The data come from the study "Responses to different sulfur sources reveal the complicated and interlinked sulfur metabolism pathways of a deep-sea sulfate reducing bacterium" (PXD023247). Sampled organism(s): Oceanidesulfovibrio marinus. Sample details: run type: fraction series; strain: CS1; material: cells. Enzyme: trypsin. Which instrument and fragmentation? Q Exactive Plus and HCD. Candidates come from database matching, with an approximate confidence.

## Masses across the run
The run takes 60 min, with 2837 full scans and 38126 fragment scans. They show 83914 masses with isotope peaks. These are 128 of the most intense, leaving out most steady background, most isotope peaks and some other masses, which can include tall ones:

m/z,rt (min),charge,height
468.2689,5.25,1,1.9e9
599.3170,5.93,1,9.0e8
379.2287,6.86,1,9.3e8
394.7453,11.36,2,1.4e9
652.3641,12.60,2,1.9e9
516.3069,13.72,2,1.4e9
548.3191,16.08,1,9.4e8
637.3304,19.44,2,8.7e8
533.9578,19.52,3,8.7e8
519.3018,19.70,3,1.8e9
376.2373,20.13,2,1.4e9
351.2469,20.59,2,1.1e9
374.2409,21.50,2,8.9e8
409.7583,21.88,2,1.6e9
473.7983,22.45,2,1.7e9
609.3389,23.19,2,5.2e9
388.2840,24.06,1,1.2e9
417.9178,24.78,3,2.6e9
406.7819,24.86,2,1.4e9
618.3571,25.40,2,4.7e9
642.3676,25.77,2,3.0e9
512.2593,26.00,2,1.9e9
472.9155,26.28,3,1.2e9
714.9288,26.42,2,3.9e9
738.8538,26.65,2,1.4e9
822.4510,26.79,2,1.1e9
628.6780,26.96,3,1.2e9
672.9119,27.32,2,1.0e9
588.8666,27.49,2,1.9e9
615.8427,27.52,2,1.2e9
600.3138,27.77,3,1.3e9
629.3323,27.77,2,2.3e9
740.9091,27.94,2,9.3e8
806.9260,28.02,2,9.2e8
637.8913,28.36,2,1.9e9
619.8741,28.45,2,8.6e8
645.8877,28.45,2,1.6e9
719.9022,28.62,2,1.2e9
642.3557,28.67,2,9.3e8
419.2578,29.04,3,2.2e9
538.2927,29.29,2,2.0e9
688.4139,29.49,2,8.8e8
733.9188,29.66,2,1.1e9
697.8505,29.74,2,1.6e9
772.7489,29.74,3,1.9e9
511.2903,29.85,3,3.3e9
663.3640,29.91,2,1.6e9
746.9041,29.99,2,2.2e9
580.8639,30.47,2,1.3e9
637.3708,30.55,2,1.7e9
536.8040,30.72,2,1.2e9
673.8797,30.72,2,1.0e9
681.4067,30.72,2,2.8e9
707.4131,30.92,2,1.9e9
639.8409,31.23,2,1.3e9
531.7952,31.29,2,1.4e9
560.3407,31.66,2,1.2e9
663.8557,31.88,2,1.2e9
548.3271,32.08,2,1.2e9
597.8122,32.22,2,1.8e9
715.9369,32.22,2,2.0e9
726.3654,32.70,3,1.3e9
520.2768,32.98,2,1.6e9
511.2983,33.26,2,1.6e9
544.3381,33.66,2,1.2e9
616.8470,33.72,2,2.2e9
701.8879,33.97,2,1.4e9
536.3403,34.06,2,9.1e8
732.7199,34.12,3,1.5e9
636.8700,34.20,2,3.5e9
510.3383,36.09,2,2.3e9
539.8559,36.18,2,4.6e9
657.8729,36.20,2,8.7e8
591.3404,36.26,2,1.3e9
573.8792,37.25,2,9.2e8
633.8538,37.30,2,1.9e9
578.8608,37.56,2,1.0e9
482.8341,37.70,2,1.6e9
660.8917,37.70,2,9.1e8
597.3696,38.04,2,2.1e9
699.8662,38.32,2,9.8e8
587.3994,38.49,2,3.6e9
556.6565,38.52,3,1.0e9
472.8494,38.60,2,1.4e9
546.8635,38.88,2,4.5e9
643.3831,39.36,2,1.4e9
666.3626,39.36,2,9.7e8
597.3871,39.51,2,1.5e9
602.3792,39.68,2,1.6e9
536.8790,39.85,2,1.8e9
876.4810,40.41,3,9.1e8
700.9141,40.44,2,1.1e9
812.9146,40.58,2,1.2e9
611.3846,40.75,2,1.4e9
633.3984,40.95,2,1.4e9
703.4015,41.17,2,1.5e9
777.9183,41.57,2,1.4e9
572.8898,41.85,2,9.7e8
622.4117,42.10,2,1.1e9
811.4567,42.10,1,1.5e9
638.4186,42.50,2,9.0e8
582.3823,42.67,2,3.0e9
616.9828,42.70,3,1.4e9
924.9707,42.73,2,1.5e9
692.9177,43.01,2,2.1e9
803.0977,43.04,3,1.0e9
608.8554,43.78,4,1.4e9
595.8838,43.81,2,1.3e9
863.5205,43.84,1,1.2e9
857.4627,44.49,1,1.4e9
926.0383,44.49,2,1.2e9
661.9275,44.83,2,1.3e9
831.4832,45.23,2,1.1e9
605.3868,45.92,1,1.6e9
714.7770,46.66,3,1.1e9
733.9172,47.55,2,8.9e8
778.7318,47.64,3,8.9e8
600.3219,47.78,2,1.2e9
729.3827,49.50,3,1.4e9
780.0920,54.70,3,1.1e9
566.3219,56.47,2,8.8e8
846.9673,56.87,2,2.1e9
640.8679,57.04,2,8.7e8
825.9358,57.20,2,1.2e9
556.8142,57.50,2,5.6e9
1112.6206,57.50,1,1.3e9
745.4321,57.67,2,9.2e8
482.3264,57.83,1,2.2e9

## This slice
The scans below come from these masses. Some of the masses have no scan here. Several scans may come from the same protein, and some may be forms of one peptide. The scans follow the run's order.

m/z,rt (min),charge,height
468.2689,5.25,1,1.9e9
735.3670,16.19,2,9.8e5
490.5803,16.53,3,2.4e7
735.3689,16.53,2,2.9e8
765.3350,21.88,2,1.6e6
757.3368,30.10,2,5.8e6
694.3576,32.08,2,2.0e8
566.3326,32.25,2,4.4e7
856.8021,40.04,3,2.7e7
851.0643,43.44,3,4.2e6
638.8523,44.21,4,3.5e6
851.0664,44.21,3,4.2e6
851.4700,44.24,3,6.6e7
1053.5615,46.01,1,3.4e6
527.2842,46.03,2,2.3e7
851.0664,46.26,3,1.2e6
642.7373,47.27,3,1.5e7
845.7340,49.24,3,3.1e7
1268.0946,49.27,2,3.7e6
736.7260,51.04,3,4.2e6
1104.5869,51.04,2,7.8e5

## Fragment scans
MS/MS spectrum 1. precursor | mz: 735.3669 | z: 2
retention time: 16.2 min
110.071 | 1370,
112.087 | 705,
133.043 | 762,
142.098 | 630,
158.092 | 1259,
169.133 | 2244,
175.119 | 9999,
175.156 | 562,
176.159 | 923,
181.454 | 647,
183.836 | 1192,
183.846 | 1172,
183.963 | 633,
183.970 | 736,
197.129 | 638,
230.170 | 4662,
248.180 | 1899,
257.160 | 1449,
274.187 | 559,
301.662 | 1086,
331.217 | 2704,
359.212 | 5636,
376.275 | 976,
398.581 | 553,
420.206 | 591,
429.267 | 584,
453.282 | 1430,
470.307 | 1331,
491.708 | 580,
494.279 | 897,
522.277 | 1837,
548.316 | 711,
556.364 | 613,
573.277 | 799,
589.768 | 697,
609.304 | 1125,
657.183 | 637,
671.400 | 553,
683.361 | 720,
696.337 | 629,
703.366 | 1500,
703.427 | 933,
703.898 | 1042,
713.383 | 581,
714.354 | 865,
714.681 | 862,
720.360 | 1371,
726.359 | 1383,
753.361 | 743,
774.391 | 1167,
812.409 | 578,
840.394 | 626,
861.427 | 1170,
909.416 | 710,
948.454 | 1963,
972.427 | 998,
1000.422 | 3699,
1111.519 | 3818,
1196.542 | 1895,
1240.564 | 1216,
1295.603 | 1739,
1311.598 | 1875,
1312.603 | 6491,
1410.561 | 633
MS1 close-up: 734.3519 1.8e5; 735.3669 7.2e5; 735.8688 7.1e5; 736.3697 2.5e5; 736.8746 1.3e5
Peptide matches:
* (tmt)-EYSSGSC(cam)PVVR (0.99)
Annotated peaks: 112.087 [imm. R-NH3], 133.043 [imm. C(cam)], 158.092 [y_1-NH3], 169.133 [internal PV-CO], 175.119 [y_1], 197.129 [internal PV], 230.170 [whole tag], 257.160 [y_2-NH3], 274.187 [y_2], 331.217 [a_1], 359.212 [b_1], 453.282 [y_4-NH3], 470.307 [y_4], 494.279 [a_2], 522.277 [b_2], 609.304 [b_3], 696.337 [b_4], 726.359 [parent-H2O++], 753.361 [b_5], 774.391 [y_7], 840.394 [b_6], 861.427 [y_8], 948.454 [y_9], 972.427 [a_7], 1000.422 [b_7], 1111.519 [y_10], 1196.542 [b_9], 1295.603 [b_10]

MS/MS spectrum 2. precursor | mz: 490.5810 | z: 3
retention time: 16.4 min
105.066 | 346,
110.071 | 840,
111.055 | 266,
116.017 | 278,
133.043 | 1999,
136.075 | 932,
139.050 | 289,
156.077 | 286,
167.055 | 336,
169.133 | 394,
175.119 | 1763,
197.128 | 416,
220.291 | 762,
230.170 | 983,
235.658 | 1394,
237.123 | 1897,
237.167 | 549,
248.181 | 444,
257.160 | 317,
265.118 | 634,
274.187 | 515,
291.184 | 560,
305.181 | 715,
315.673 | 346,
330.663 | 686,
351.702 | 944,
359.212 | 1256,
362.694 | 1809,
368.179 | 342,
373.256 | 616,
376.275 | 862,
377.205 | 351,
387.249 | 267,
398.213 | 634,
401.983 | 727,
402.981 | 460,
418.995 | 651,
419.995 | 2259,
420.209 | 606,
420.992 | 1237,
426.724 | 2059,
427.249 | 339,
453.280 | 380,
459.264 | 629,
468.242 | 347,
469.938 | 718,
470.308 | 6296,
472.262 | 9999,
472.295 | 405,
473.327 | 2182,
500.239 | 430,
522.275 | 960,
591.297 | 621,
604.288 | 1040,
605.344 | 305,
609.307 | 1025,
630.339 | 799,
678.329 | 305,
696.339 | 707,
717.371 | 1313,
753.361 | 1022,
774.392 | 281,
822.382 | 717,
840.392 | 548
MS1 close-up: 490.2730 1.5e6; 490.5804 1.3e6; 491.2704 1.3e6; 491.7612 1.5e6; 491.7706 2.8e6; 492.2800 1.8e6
Same neutral mass as scan 1, in a different charge state and at about the same time. The peaks in common include scan 1's b_3, b_4, b_5, b_6, y_1, y_2, y_4 and y_7.
Peptide matches:
* (tmt)-EYSSGSC(cam)PVVR (0.99)
Annotated peaks: 133.043 [imm. C(cam)], 136.075 [imm. Y], 175.119 [y_1], 230.170 [whole tag], 235.658 [y_4++], 257.160 [y_2-NH3], 274.187 [y_2], 315.673 [y_5++], 359.212 [b_1], 373.256 [y_3], 453.280 [y_4-NH3], 470.308 [y_4], 522.275 [b_2], 591.297 [b_3-H2O], 609.307 [b_3], 630.339 [y_5], 678.329 [b_4-H2O], 696.339 [b_4], 717.371 [y_6], 753.361 [b_5], 774.392 [y_7], 822.382 [b_6-H2O], 840.392 [b_6]

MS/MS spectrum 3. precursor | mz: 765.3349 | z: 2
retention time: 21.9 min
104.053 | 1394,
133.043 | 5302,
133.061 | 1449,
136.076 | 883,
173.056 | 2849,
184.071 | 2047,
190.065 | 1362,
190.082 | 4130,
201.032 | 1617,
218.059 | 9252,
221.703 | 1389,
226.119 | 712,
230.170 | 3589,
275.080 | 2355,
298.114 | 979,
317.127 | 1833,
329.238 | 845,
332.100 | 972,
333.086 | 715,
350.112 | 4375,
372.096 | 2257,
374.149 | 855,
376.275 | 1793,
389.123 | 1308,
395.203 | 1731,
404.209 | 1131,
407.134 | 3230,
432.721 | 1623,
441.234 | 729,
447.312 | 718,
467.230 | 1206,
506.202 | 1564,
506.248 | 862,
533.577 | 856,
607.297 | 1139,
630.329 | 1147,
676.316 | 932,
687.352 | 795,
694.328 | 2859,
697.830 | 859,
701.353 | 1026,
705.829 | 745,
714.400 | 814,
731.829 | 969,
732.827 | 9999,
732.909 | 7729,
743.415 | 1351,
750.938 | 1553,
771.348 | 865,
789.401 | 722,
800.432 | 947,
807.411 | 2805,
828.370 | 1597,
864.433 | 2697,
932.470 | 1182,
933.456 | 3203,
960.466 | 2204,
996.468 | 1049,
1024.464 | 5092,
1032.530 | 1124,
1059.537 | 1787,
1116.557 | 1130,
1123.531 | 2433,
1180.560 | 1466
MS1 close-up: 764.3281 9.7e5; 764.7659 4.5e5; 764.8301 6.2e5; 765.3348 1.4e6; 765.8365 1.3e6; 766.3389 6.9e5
Peptide matches:
* (tmt)-M(ox)ETSLGC(cam)VGC(cam)GN (0.99)
Annotated peaks: 104.053 [imm. M], 133.043 [imm. C(cam)], 133.061 [y_1], 173.056 [y_2-NH3], 190.082 [y_2], 230.170 [whole tag], 275.080 [internal GC(cam)G], 317.127 [internal GC(cam)V], 332.100 [y_3-H2O], 333.086 [y_3-NH3], 350.112 [y_3], 374.149 [internal GC(cam)VG], 389.123 [y_4-H2O], 407.134 [y_4], 506.202 [y_5], 506.248 [b_2], 607.297 [b_3], 630.329 [b_4-CH4SO], 676.316 [b_4-H2O], 694.328 [b_4], 743.415 [b_5-CH4SO], 789.401 [b_5-H2O], 800.432 [b_6-CH4SO], 807.411 [b_5], 864.433 [b_6], 960.466 [b_7-CH4SO], 996.468 [a_7], 1024.464 [b_7], 1059.537 [b_8-CH4SO], 1116.557 [b_9-CH4SO], 1123.531 [b_8], 1180.560 [b_9]

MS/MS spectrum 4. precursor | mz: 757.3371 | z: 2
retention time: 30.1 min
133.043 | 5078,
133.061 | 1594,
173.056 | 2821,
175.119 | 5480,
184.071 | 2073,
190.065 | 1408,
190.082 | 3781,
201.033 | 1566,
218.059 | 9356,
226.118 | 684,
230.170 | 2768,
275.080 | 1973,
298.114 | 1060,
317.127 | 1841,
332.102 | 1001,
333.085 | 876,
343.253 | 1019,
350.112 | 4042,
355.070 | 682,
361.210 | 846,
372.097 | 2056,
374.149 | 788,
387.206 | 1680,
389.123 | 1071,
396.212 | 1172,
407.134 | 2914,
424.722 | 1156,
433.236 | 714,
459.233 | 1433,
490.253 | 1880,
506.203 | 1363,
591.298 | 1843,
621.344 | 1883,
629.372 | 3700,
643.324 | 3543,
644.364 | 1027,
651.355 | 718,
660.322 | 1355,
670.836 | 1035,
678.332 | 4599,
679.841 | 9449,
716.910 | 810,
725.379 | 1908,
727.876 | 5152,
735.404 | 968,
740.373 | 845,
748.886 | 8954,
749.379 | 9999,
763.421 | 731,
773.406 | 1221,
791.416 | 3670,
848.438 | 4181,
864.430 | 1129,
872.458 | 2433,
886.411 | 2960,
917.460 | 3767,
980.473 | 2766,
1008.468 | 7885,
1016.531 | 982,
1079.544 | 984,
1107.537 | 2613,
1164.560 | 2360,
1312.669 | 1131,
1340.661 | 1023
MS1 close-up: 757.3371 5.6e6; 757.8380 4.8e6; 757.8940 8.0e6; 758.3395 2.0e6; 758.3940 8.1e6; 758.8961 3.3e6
Relative to scan 3, this peptide measures about 16.00 Da lighter. Recurring here: scan 3's y_1, y_2, y_3, y_4 and y_5. Shifted by that mass: that scan's b_2 to 490.253, b_3 to 591.298, b_4 to 678.332, b_5 to 791.416, b_6 to 848.438.
Peptide matches:
* (tmt)-METSLGC(cam)VGC(cam)GN (0.99)
Annotated peaks: 133.043 [imm. C(cam)], 133.061 [y_1], 173.056 [y_2-NH3], 190.082 [y_2], 230.170 [whole tag], 275.080 [internal GC(cam)G], 317.127 [internal GC(cam)V], 332.102 [y_3-H2O], 333.085 [y_3-NH3], 350.112 [y_3], 361.210 [b_1], 374.149 [internal GC(cam)VG], 389.123 [y_4-H2O], 407.134 [y_4], 490.253 [b_2], 506.203 [y_5], 591.298 [b_3], 660.322 [b_4-H2O], 678.332 [b_4], 763.421 [a_5], 773.406 [b_5-H2O], 791.416 [b_5], 848.438 [b_6], 980.473 [a_7], 1008.468 [b_7], 1079.544 [a_8], 1107.537 [b_8], 1164.560 [b_9]

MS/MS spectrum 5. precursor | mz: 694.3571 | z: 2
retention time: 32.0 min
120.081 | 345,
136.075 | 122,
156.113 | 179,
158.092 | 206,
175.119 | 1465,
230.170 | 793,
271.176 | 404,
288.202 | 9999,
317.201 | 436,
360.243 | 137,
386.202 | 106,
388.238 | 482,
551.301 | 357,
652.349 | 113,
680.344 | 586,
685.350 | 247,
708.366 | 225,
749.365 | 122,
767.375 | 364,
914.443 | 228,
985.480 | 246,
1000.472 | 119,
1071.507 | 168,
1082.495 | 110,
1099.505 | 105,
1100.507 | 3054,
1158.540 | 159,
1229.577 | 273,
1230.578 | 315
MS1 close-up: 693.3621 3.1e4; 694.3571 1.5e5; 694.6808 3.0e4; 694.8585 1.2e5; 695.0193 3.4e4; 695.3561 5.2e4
Peptide matches:
* (tmt)-SAYESFADIR (0.99)
Annotated peaks: 120.081 [imm. F], 136.075 [imm. Y], 158.092 [y_1-NH3], 175.119 [y_1], 230.170 [whole tag], 271.176 [y_2-NH3], 288.202 [y_2], 317.201 [b_1], 360.243 [a_2], 386.202 [y_3-NH3], 388.238 [b_2], 551.301 [b_3], 652.349 [a_4], 680.344 [b_4], 685.350 [parent-H2O++], 708.366 [y_6], 749.365 [b_5-H2O], 767.375 [b_5], 914.443 [b_6], 985.480 [b_7], 1000.472 [y_8], 1071.507 [y_9], 1082.495 [b_8-H2O], 1100.507 [b_8]

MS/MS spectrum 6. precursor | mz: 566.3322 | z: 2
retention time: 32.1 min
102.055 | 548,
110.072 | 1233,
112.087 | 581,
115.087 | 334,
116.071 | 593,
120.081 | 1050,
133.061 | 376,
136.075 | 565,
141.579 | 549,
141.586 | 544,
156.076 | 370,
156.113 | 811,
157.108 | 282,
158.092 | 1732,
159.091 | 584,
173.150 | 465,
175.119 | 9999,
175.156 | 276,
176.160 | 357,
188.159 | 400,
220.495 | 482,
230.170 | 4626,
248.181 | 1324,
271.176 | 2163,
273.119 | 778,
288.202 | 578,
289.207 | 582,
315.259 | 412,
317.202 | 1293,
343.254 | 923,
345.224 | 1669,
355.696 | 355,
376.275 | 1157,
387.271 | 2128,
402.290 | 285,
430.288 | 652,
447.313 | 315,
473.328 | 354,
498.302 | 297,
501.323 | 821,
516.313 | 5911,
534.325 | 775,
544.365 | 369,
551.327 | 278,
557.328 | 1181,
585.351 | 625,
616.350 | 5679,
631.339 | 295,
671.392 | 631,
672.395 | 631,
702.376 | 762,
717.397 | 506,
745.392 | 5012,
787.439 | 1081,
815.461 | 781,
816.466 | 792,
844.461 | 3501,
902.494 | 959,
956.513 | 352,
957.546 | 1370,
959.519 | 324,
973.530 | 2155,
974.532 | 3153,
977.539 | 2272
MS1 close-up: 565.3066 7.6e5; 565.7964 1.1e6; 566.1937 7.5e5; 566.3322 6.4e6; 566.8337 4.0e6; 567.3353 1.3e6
Peptide matches:
* (tmt)-SLADEVLR (0.99)
Annotated peaks: 102.055 [imm. E], 112.087 [imm. R-NH3], 157.108 [y_1-H2O], 158.092 [y_1-NH3], 175.119 [y_1], 230.170 [whole tag], 271.176 [y_2-NH3], 288.202 [y_2], 289.207 [a_1], 317.202 [b_1], 387.271 [y_3], 402.290 [a_2], 430.288 [b_2], 473.328 [a_3], 498.302 [y_4-H2O], 501.323 [b_3], 516.313 [y_4], 557.328 [parent-H2O++], 616.350 [b_4], 631.339 [y_5], 702.376 [y_6], 717.397 [a_5], 745.392 [b_5], 815.461 [y_7], 816.466 [a_6], 844.461 [b_6], 957.546 [b_7]

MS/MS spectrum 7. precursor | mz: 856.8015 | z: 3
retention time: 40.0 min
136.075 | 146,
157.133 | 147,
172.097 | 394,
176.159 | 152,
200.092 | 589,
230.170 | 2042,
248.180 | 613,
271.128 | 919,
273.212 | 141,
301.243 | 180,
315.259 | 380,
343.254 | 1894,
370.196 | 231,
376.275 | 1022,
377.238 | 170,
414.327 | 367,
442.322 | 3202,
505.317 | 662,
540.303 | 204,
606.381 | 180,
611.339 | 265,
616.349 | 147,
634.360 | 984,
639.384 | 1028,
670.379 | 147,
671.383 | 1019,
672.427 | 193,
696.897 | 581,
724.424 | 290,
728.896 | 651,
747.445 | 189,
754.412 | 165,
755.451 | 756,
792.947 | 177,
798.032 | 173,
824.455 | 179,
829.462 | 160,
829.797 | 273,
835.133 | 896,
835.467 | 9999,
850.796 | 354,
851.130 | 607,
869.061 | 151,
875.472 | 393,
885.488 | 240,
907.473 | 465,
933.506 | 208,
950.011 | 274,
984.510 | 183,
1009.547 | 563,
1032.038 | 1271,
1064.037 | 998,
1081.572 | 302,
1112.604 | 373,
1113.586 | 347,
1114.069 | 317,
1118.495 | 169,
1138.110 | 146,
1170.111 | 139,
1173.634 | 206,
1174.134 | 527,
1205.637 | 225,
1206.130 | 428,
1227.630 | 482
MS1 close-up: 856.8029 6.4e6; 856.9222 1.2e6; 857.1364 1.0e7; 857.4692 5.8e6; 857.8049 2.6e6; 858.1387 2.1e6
Peptide matches:
* (tmt)-LVPTDIEDDK(tmt)GQEFM(ox)K(tmt) (0.99)
Annotated peaks: 230.170 [whole tag], 315.259 [a_1], 343.254 [b_1], 376.275 [y_1], 414.327 [a_2], 442.322 [b_2], 606.381 [y_3-CH4SO], 639.384 [y_7-CH4SO++], 670.379 [y_3], 671.383 [y_7++], 696.897 [y_8-CH4SO++], 728.896 [y_8++], 755.451 [b_5], 792.947 [b_10++], 835.467 [parent-CH4SO+++], 850.796 [parent-H2O+++], 851.130 [parent-NH3+++], 875.472 [y_11-CH4SO++], 885.488 [b_12++], 907.473 [y_11++], 950.011 [b_13++], 984.510 [y_6], 1032.038 [y_14-CH4SO++], 1064.037 [y_14++], 1112.604 [b_8], 1227.630 [b_9]

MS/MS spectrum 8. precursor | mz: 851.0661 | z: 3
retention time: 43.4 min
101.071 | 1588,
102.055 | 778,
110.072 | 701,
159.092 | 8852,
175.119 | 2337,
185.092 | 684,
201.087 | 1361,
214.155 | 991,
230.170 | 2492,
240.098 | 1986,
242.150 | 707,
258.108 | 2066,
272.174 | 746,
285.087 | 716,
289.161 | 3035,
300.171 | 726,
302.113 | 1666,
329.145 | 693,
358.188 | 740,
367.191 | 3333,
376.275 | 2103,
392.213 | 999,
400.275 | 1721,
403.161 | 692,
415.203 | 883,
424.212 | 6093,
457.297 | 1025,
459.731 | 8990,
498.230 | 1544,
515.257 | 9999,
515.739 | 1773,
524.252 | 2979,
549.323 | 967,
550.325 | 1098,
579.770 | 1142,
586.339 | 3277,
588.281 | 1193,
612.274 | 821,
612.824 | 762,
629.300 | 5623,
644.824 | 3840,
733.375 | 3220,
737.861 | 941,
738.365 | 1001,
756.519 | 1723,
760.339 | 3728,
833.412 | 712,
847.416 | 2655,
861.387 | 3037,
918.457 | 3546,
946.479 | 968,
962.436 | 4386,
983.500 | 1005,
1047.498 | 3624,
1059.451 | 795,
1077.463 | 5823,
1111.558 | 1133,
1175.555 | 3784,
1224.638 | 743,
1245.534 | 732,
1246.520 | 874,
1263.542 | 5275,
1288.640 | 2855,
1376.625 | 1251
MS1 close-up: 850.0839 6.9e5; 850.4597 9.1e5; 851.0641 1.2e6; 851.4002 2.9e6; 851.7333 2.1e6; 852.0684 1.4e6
Peptide matches:
* (tmt)-GLGEM(ox)NAEQLWDTTMNPENR (0.99)
Annotated peaks: 101.071 [imm. Q], 102.055 [imm. E], 159.092 [imm. W], 175.119 [y_1], 201.087 [internal AE], 214.155 [internal QL-CO], 230.170 [whole tag], 240.098 [internal EQ-H2O], 242.150 [internal QL], 258.108 [internal EQ], 272.174 [internal LW-CO], 289.161 [y_2], 300.171 [internal LW], 302.113 [internal WD], 329.145 [internal AEQ], 400.275 [b_2], 403.161 [internal WDT], 457.297 [b_3], 498.230 [y_4-NH3], 515.257 [y_4], 586.339 [b_4], 612.274 [y_5-NH3], 629.300 [y_5], 733.375 [b_5], 760.339 [y_6], 847.416 [b_6], 861.387 [y_7], 918.457 [b_7], 962.436 [y_8], 983.500 [b_8-CH4SO], 1047.498 [b_8], 1059.451 [y_9-H2O], 1077.463 [y_9], 1111.558 [b_9-CH4SO], 1175.555 [b_9], 1224.638 [b_10-CH4SO], 1245.534 [y_10-H2O], 1246.520 [y_10-NH3], 1263.542 [y_10], 1288.640 [b_10], 1376.625 [y_11]

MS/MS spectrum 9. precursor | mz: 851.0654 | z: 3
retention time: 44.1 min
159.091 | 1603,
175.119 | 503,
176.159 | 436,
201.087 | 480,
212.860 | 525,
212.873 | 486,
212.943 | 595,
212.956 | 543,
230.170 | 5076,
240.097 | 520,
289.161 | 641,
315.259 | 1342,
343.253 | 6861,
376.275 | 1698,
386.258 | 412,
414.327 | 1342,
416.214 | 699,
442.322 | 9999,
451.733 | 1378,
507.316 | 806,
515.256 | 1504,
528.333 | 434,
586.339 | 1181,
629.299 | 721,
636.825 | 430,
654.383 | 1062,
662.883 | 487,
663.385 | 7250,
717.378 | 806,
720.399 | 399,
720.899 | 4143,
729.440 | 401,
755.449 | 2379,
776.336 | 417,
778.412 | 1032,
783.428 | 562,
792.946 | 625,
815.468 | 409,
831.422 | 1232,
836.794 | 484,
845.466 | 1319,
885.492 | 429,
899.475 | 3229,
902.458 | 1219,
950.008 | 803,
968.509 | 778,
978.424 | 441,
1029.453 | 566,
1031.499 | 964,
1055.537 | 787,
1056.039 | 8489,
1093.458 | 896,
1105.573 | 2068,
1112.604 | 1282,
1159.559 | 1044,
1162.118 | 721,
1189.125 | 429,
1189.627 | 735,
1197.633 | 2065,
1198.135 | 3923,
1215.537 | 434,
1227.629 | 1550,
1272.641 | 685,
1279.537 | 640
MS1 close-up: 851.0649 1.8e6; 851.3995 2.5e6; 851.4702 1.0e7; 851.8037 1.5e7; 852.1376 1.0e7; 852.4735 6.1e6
Same precursor as scan 8. A modification may sit on another residue here, which would move the fragments between the two sites. The peaks in common include that scan's b_4, y_1, y_2, y_4 and y_5.
Peptide matches:
* (tmt)-GLGEMNAEQLWDTTM(ox)NPENR (0.90)
Annotated peaks: 159.091 [imm. W], 175.119 [y_1], 230.170 [whole tag], 289.161 [y_2], 515.256 [y_4], 586.339 [b_4], 629.299 [y_5], 717.378 [b_5], 776.336 [y_6], 831.422 [b_6], 902.458 [b_7], 978.424 [y_8], 1029.453 [y_9-CH4SO], 1031.499 [b_8], 1093.458 [y_9], 1159.559 [b_9], 1215.537 [y_10-CH4SO], 1272.641 [b_10], 1279.537 [y_10]
Another precursor seems to contribute: (tmt)-LVPTDIEDDK(tmt)GQEFMK(tmt) [z=3] - 376.275 [y_1], 442.322 [b_2], 507.316 [y_2], 654.383 [y_3], 755.449 [b_5], 783.428 [y_4], 968.509 [y_6], 1112.604 [b_8], 1227.629 [b_9]

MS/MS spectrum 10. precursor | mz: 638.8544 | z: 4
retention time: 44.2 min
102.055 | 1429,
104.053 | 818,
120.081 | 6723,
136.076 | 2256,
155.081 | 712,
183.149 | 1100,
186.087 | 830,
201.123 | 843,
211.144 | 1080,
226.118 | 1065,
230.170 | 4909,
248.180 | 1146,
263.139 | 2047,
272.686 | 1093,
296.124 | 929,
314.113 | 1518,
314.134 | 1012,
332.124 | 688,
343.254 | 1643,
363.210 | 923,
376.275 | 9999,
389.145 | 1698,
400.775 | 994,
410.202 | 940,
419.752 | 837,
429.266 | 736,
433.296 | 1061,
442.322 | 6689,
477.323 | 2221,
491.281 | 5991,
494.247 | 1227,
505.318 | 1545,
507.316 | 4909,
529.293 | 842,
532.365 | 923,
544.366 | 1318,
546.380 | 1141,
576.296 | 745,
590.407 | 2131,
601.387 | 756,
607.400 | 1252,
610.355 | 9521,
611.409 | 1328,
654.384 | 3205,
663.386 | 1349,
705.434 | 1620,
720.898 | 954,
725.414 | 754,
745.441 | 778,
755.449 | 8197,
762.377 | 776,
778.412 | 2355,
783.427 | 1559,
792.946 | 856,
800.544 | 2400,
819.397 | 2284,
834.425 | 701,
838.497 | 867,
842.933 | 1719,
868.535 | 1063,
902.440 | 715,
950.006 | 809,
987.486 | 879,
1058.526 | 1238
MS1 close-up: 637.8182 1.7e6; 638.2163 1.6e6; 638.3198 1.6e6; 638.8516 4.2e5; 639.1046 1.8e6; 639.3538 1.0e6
Relative to scan 7, the neutral mass is about 15.99 Da lighter. Shared peaks include that scan's b_1, b_2, b_5, b_10++, b_13++ and y_1. Shifted by that mass, divided by the ion's charge: scan 7's y_3 to 654.384, y_7++ to 663.386, y_8++ to 720.898.
Peptide matches:
* (tmt)-LVPTDIEDDK(tmt)GQEFMK(tmt) (0.99)
Annotated peaks: 102.055 [imm. E], 104.053 [imm. M], 120.081 [imm. F], 186.087 [internal GQ], 230.170 [whole tag], 296.124 [internal PTD-H2O], 314.134 [internal PTD], 343.254 [b_1], 376.275 [y_1], 442.322 [b_2], 507.316 [y_2], 654.384 [y_3], 663.386 [y_7++], 720.898 [y_8++], 755.449 [b_5], 778.412 [y_9++], 783.427 [y_4], 792.946 [b_10++], 834.425 [y_10-NH3++], 842.933 [y_10++], 868.535 [b_6], 950.006 [b_13++]

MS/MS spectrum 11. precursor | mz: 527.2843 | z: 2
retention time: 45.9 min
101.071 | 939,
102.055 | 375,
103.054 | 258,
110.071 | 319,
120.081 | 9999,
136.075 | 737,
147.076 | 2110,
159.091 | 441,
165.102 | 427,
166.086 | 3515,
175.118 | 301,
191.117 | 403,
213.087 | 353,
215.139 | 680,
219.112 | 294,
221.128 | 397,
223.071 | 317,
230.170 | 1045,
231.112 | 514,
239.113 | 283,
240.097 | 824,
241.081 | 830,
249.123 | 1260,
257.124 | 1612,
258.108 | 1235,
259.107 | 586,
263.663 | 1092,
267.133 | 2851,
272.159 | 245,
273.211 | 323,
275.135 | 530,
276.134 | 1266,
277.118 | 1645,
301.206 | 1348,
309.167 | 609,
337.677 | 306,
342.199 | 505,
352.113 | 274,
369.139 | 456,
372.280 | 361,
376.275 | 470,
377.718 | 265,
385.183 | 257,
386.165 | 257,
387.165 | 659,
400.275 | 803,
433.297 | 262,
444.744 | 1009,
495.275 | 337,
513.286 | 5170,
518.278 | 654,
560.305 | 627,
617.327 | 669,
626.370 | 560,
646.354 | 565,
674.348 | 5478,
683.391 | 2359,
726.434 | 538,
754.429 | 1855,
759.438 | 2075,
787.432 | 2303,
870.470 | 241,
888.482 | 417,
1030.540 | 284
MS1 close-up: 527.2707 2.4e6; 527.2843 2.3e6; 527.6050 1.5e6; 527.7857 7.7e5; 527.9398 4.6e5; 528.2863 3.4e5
Peptide matches:
* (tmt)-GIC(cam)GGLTF (0.99)
Annotated peaks: 120.081 [imm. F], 166.086 [y_1], 215.139 [internal LT], 230.170 [whole tag], 249.123 [y_2-H2O], 267.133 [y_2], 272.159 [internal GLT], 372.280 [a_2], 400.275 [b_2], 518.278 [parent-H2O++], 560.305 [b_3], 617.327 [b_4], 646.354 [a_5], 674.348 [b_5], 759.438 [a_6], 787.432 [b_6], 870.470 [b_7-H2O], 888.482 [b_7]

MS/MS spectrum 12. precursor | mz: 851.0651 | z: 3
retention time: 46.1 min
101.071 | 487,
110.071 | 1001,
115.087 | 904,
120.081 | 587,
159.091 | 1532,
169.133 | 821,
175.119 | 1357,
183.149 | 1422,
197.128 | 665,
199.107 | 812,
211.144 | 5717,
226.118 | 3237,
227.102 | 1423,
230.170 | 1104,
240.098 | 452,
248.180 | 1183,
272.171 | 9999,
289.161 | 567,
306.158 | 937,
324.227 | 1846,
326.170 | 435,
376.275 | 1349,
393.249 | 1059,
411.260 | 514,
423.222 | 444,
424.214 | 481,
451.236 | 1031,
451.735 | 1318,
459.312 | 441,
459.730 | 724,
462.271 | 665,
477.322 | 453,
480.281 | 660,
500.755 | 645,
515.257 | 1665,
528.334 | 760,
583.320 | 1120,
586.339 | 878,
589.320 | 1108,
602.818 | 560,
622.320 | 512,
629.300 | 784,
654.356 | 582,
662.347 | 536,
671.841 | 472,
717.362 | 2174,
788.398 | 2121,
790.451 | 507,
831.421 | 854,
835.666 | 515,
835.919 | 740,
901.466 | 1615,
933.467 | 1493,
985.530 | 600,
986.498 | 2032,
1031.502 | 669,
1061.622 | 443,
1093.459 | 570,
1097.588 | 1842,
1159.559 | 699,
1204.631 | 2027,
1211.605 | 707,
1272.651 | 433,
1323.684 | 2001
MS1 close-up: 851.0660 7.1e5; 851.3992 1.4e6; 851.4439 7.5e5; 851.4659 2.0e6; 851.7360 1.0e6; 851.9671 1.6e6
Same precursor as scan 9, but 2 min later. Recurring here: that scan's b_8, b_9, b_10, y_1, y_2, y_4, y_5 and y_9.
Peptide matches:
* (tmt)-GLGEMNAEQLWDTTM(ox)NPENR (0.90)
Annotated peaks: 101.071 [imm. Q], 159.091 [imm. W], 175.119 [y_1], 230.170 [whole tag], 289.161 [y_2], 515.257 [y_4], 586.339 [b_4], 629.300 [y_5], 831.421 [b_6], 1031.502 [b_8], 1093.459 [y_9], 1159.559 [b_9], 1272.651 [b_10]

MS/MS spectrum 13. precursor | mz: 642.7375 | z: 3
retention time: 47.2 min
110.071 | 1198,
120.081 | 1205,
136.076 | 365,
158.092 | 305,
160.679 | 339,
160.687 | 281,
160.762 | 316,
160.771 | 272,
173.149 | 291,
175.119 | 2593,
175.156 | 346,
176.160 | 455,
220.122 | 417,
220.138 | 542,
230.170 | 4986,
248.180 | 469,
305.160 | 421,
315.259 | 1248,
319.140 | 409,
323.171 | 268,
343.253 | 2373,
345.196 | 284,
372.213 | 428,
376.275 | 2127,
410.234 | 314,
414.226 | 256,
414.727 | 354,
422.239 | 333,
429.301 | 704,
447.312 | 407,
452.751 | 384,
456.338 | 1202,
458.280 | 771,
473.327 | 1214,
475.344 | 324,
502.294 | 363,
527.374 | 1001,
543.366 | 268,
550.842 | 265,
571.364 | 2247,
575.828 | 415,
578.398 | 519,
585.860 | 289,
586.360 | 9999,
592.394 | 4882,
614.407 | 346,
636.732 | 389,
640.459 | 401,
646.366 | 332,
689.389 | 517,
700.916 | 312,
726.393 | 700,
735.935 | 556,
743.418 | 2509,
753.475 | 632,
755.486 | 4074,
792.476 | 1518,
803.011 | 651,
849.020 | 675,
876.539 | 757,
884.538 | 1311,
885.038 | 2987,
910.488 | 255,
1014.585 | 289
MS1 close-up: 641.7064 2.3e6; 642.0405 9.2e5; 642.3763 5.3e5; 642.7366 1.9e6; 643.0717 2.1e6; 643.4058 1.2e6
Peptide matches:
* (tmt)-ILALDAK(tmt)PPQVFR (0.99)
Annotated peaks: 120.081 [imm. F], 158.092 [y_1-NH3], 175.119 [y_1], 230.170 [whole tag], 305.160 [y_2-NH3], 315.259 [a_1], 323.171 [internal PPQ], 343.253 [b_1], 372.213 [y_6++], 422.239 [internal PPQV], 429.301 [internal AK(tmt)], 456.338 [b_2], 527.374 [b_3], 550.842 [y_7++], 586.360 [y_8++], 592.394 [b_7++], 636.732 [parent-H2O+++], 640.459 [b_4], 646.366 [y_5], 726.393 [y_6-NH3], 735.935 [y_11++], 743.418 [y_6], 753.475 [b_10++], 755.486 [b_5], 792.476 [y_12++], 803.011 [b_11++], 876.539 [b_12++]

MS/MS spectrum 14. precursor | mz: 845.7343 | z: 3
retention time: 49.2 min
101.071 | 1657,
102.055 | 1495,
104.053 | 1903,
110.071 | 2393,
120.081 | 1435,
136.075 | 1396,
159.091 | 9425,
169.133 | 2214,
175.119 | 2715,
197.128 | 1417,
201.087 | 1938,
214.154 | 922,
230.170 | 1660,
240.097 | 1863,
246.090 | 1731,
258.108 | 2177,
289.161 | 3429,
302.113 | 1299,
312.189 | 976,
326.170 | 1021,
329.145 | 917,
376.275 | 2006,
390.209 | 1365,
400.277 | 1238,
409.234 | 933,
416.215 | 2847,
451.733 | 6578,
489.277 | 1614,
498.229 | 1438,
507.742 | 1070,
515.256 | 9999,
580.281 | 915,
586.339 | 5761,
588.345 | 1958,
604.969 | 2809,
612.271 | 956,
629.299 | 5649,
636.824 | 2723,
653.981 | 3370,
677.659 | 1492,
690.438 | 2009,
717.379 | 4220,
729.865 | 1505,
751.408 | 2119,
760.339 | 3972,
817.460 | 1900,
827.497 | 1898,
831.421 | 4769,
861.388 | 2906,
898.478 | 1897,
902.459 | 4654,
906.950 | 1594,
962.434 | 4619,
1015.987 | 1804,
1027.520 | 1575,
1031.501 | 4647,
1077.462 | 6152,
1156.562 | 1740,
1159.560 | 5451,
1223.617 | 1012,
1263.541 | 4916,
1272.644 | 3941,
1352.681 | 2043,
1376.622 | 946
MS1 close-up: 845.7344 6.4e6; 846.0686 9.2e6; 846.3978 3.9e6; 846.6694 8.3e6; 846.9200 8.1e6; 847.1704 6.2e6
Against scan 12, the neutral mass is about 15.99 Da lighter. The peaks in common include scan 12's b_6, b_8, b_9, b_10, y_1, y_2, y_4 and y_5. Moved by the same mass: that scan's y_9 to 1077.462.
Peptide matches:
* (tmt)-GLGEMNAEQLWDTTMNPENR (0.99)
Annotated peaks: 101.071 [imm. Q], 102.055 [imm. E], 104.053 [imm. M], 159.091 [imm. W], 175.119 [y_1], 201.087 [internal AE], 230.170 [whole tag], 240.097 [internal EQ-H2O], 246.090 [internal MN], 258.108 [internal EQ], 289.161 [y_2], 302.113 [internal WD], 329.145 [internal AEQ], 400.277 [b_2], 498.229 [y_4-NH3], 515.256 [y_4], 586.339 [b_4], 612.271 [y_5-NH3], 629.299 [y_5], 717.379 [b_5], 760.339 [y_6], 831.421 [b_6], 861.388 [y_7], 902.459 [b_7], 962.434 [y_8], 1031.501 [b_8], 1077.462 [y_9], 1159.560 [b_9], 1263.541 [y_10], 1272.644 [b_10], 1376.622 [y_11]
Another precursor seems to contribute: (tmt)-LVFTHPFEAGHTMDM(ox)APVEEFYVVSQR [z=4] - 390.209 [y_3], 489.277 [y_4], 588.345 [y_5], 690.438 [b_4], 751.408 [y_6], 827.497 [b_5], 898.478 [y_7], 1027.520 [y_8], 1156.562 [y_9], 1352.681 [y_11]

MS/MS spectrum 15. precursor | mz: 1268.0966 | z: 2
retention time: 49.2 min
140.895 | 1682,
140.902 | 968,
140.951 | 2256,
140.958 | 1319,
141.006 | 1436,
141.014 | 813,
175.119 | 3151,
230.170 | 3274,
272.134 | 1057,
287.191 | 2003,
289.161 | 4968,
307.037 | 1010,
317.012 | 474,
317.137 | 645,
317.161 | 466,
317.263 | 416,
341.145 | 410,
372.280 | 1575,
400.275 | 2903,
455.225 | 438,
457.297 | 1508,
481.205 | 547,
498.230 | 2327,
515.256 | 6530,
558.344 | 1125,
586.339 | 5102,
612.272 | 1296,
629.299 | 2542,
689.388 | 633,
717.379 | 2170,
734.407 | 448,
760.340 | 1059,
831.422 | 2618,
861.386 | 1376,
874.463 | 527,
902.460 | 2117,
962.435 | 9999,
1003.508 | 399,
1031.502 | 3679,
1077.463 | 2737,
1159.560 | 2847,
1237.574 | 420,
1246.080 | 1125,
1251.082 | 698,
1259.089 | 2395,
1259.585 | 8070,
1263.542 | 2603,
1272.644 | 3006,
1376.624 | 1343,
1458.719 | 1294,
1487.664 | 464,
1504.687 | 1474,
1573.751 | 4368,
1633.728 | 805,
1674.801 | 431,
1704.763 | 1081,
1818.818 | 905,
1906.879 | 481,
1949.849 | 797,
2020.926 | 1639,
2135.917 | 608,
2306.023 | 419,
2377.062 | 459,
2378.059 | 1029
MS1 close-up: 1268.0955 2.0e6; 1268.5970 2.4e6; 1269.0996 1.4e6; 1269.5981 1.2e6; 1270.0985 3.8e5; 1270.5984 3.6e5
The same neutral mass as scan 14, in a different charge state and at about the same time. Recurring here: that scan's y_4, y_5, y_6, y_7, y_8, y_9, y_10 and y_11.
Peptide matches:
* (tmt)-GLGEMNAEQLWDTTMNPENR (0.99)
Annotated peaks: 175.119 [y_1], 230.170 [whole tag], 272.134 [y_2-NH3], 287.191 [b_1], 289.161 [y_2], 341.145 [internal NPE], 372.280 [a_2], 400.275 [b_2], 457.297 [b_3], 498.230 [y_4-NH3], 515.256 [y_4], 558.344 [a_4], 586.339 [b_4], 612.272 [y_5-NH3], 629.299 [y_5], 689.388 [a_5], 717.379 [b_5], 760.340 [y_6], 831.422 [b_6], 861.386 [y_7], 874.463 [a_7], 902.460 [b_7], 962.435 [y_8], 1003.508 [a_8], 1031.502 [b_8], 1077.463 [y_9], 1159.560 [b_9], 1259.089 [parent-H2O++], 1259.585 [parent-NH3++], 1263.542 [y_10], 1272.644 [b_10], 1376.624 [y_11], 1458.719 [b_11], 1487.664 [y_12-NH3], 1504.687 [y_12], 1573.751 [b_12], 1633.728 [y_13], 1674.801 [b_13], 1704.763 [y_14], 1818.818 [y_15], 1906.879 [b_15], 1949.849 [y_16], 2020.926 [b_16], 2135.917 [y_18]

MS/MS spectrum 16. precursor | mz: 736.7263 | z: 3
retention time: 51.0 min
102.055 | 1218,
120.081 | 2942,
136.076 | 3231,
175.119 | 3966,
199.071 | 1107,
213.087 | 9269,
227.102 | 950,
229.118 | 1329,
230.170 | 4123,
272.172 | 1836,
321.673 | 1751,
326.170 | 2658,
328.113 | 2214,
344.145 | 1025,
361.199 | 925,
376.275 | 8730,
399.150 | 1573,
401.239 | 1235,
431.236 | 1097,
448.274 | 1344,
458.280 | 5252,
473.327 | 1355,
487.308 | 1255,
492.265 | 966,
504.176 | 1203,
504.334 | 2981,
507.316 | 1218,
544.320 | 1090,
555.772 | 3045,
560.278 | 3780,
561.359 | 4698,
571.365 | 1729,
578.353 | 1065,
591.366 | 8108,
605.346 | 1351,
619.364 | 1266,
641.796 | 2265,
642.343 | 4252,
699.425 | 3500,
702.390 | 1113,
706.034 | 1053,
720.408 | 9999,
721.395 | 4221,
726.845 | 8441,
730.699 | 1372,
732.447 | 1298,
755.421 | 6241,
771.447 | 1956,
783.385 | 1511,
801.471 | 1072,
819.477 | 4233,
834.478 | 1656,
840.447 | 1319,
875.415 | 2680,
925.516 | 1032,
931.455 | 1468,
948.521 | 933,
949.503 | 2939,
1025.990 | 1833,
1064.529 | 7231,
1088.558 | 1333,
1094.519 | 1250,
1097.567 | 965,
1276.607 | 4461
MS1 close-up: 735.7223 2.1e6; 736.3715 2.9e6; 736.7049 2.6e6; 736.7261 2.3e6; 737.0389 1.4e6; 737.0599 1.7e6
Peptide matches:
* (tmt)-FAIC(cam)LDDPDLVESQK(tmt) (0.99)
Annotated peaks: 102.055 [imm. E], 120.081 [imm. F], 230.170 [whole tag], 326.170 [internal PDL], 328.113 [internal DDP], 344.145 [internal LDD], 376.275 [y_1], 401.239 [y_5-H2O++], 448.274 [b_2], 487.308 [y_2-NH3], 504.176 [internal C(cam)LDD], 504.334 [y_2], 561.359 [b_3], 591.366 [y_3], 720.408 [y_4], 721.395 [b_4], 801.471 [y_5-H2O], 819.477 [y_5], 834.478 [b_5], 949.503 [b_6], 1064.529 [b_7], 1276.607 [b_9]

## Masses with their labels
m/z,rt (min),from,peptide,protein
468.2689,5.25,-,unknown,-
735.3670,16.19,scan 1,(tmt)-EYSSGSC(cam)PVVR,proC
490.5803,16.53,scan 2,(tmt)-EYSSGSC(cam)PVVR,proC
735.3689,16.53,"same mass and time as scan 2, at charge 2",(tmt)-EYSSGSC(cam)PVVR,proC
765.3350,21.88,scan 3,(tmt)-M(ox)ETSLGC(cam)VGC(cam)GN,proC
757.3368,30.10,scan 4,(tmt)-METSLGC(cam)VGC(cam)GN,proC
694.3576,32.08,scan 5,(tmt)-SAYESFADIR,gyrB
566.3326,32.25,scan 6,(tmt)-SLADEVLR,Uncharacterized protein (A0ABX6NJP5)
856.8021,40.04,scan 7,(tmt)-LVPTDIEDDK(tmt)GQEFM(ox)K(tmt),gyrB
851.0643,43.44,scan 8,(tmt)-GLGEM(ox)NAEQLWDTTMNPENR,gyrB
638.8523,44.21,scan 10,(tmt)-LVPTDIEDDK(tmt)GQEFMK(tmt),gyrB
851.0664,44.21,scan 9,(tmt)-GLGEMNAEQLWDTTM(ox)NPENR,gyrB
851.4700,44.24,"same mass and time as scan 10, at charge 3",(tmt)-LVPTDIEDDK(tmt)GQEFMK(tmt),gyrB
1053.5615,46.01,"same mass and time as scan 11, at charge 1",(tmt)-GIC(cam)GGLTF,gyrB
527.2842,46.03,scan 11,(tmt)-GIC(cam)GGLTF,gyrB
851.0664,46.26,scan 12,(tmt)-GLGEMNAEQLWDTTM(ox)NPENR,gyrB
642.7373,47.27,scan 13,(tmt)-ILALDAK(tmt)PPQVFR,Uncharacterized protein (A0ABX6NJP5)
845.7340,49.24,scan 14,(tmt)-GLGEMNAEQLWDTTMNPENR,gyrB
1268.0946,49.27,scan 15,(tmt)-GLGEMNAEQLWDTTMNPENR,gyrB
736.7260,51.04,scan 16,(tmt)-FAIC(cam)LDDPDLVESQK(tmt),proC
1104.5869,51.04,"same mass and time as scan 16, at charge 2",(tmt)-FAIC(cam)LDDPDLVESQK(tmt),proC

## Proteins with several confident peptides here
- Scans 1, 2, 3, 4 and 16: 3 peptides of Pyrroline-5-carboxylate reductase (proC, A0A6P1ZEE9). These scans cover residues 1-12, 104-114 and 128-142 of its 266 residues.
- Scans 5, 7, 8, 9, 10, 11, 12, 14 and 15: 4 peptides of DNA gyrase subunit B (gyrB, A0A6P1ZNB8). These scans cover residues 616-631, 679-696 and 736-755 of its 799 residues.
- Scans 6 and 13: 2 peptides of Uncharacterized protein (E8L03_19115, A0ABX6NJP5). These scans cover residues 29-41 and 89-96 of its 460 residues.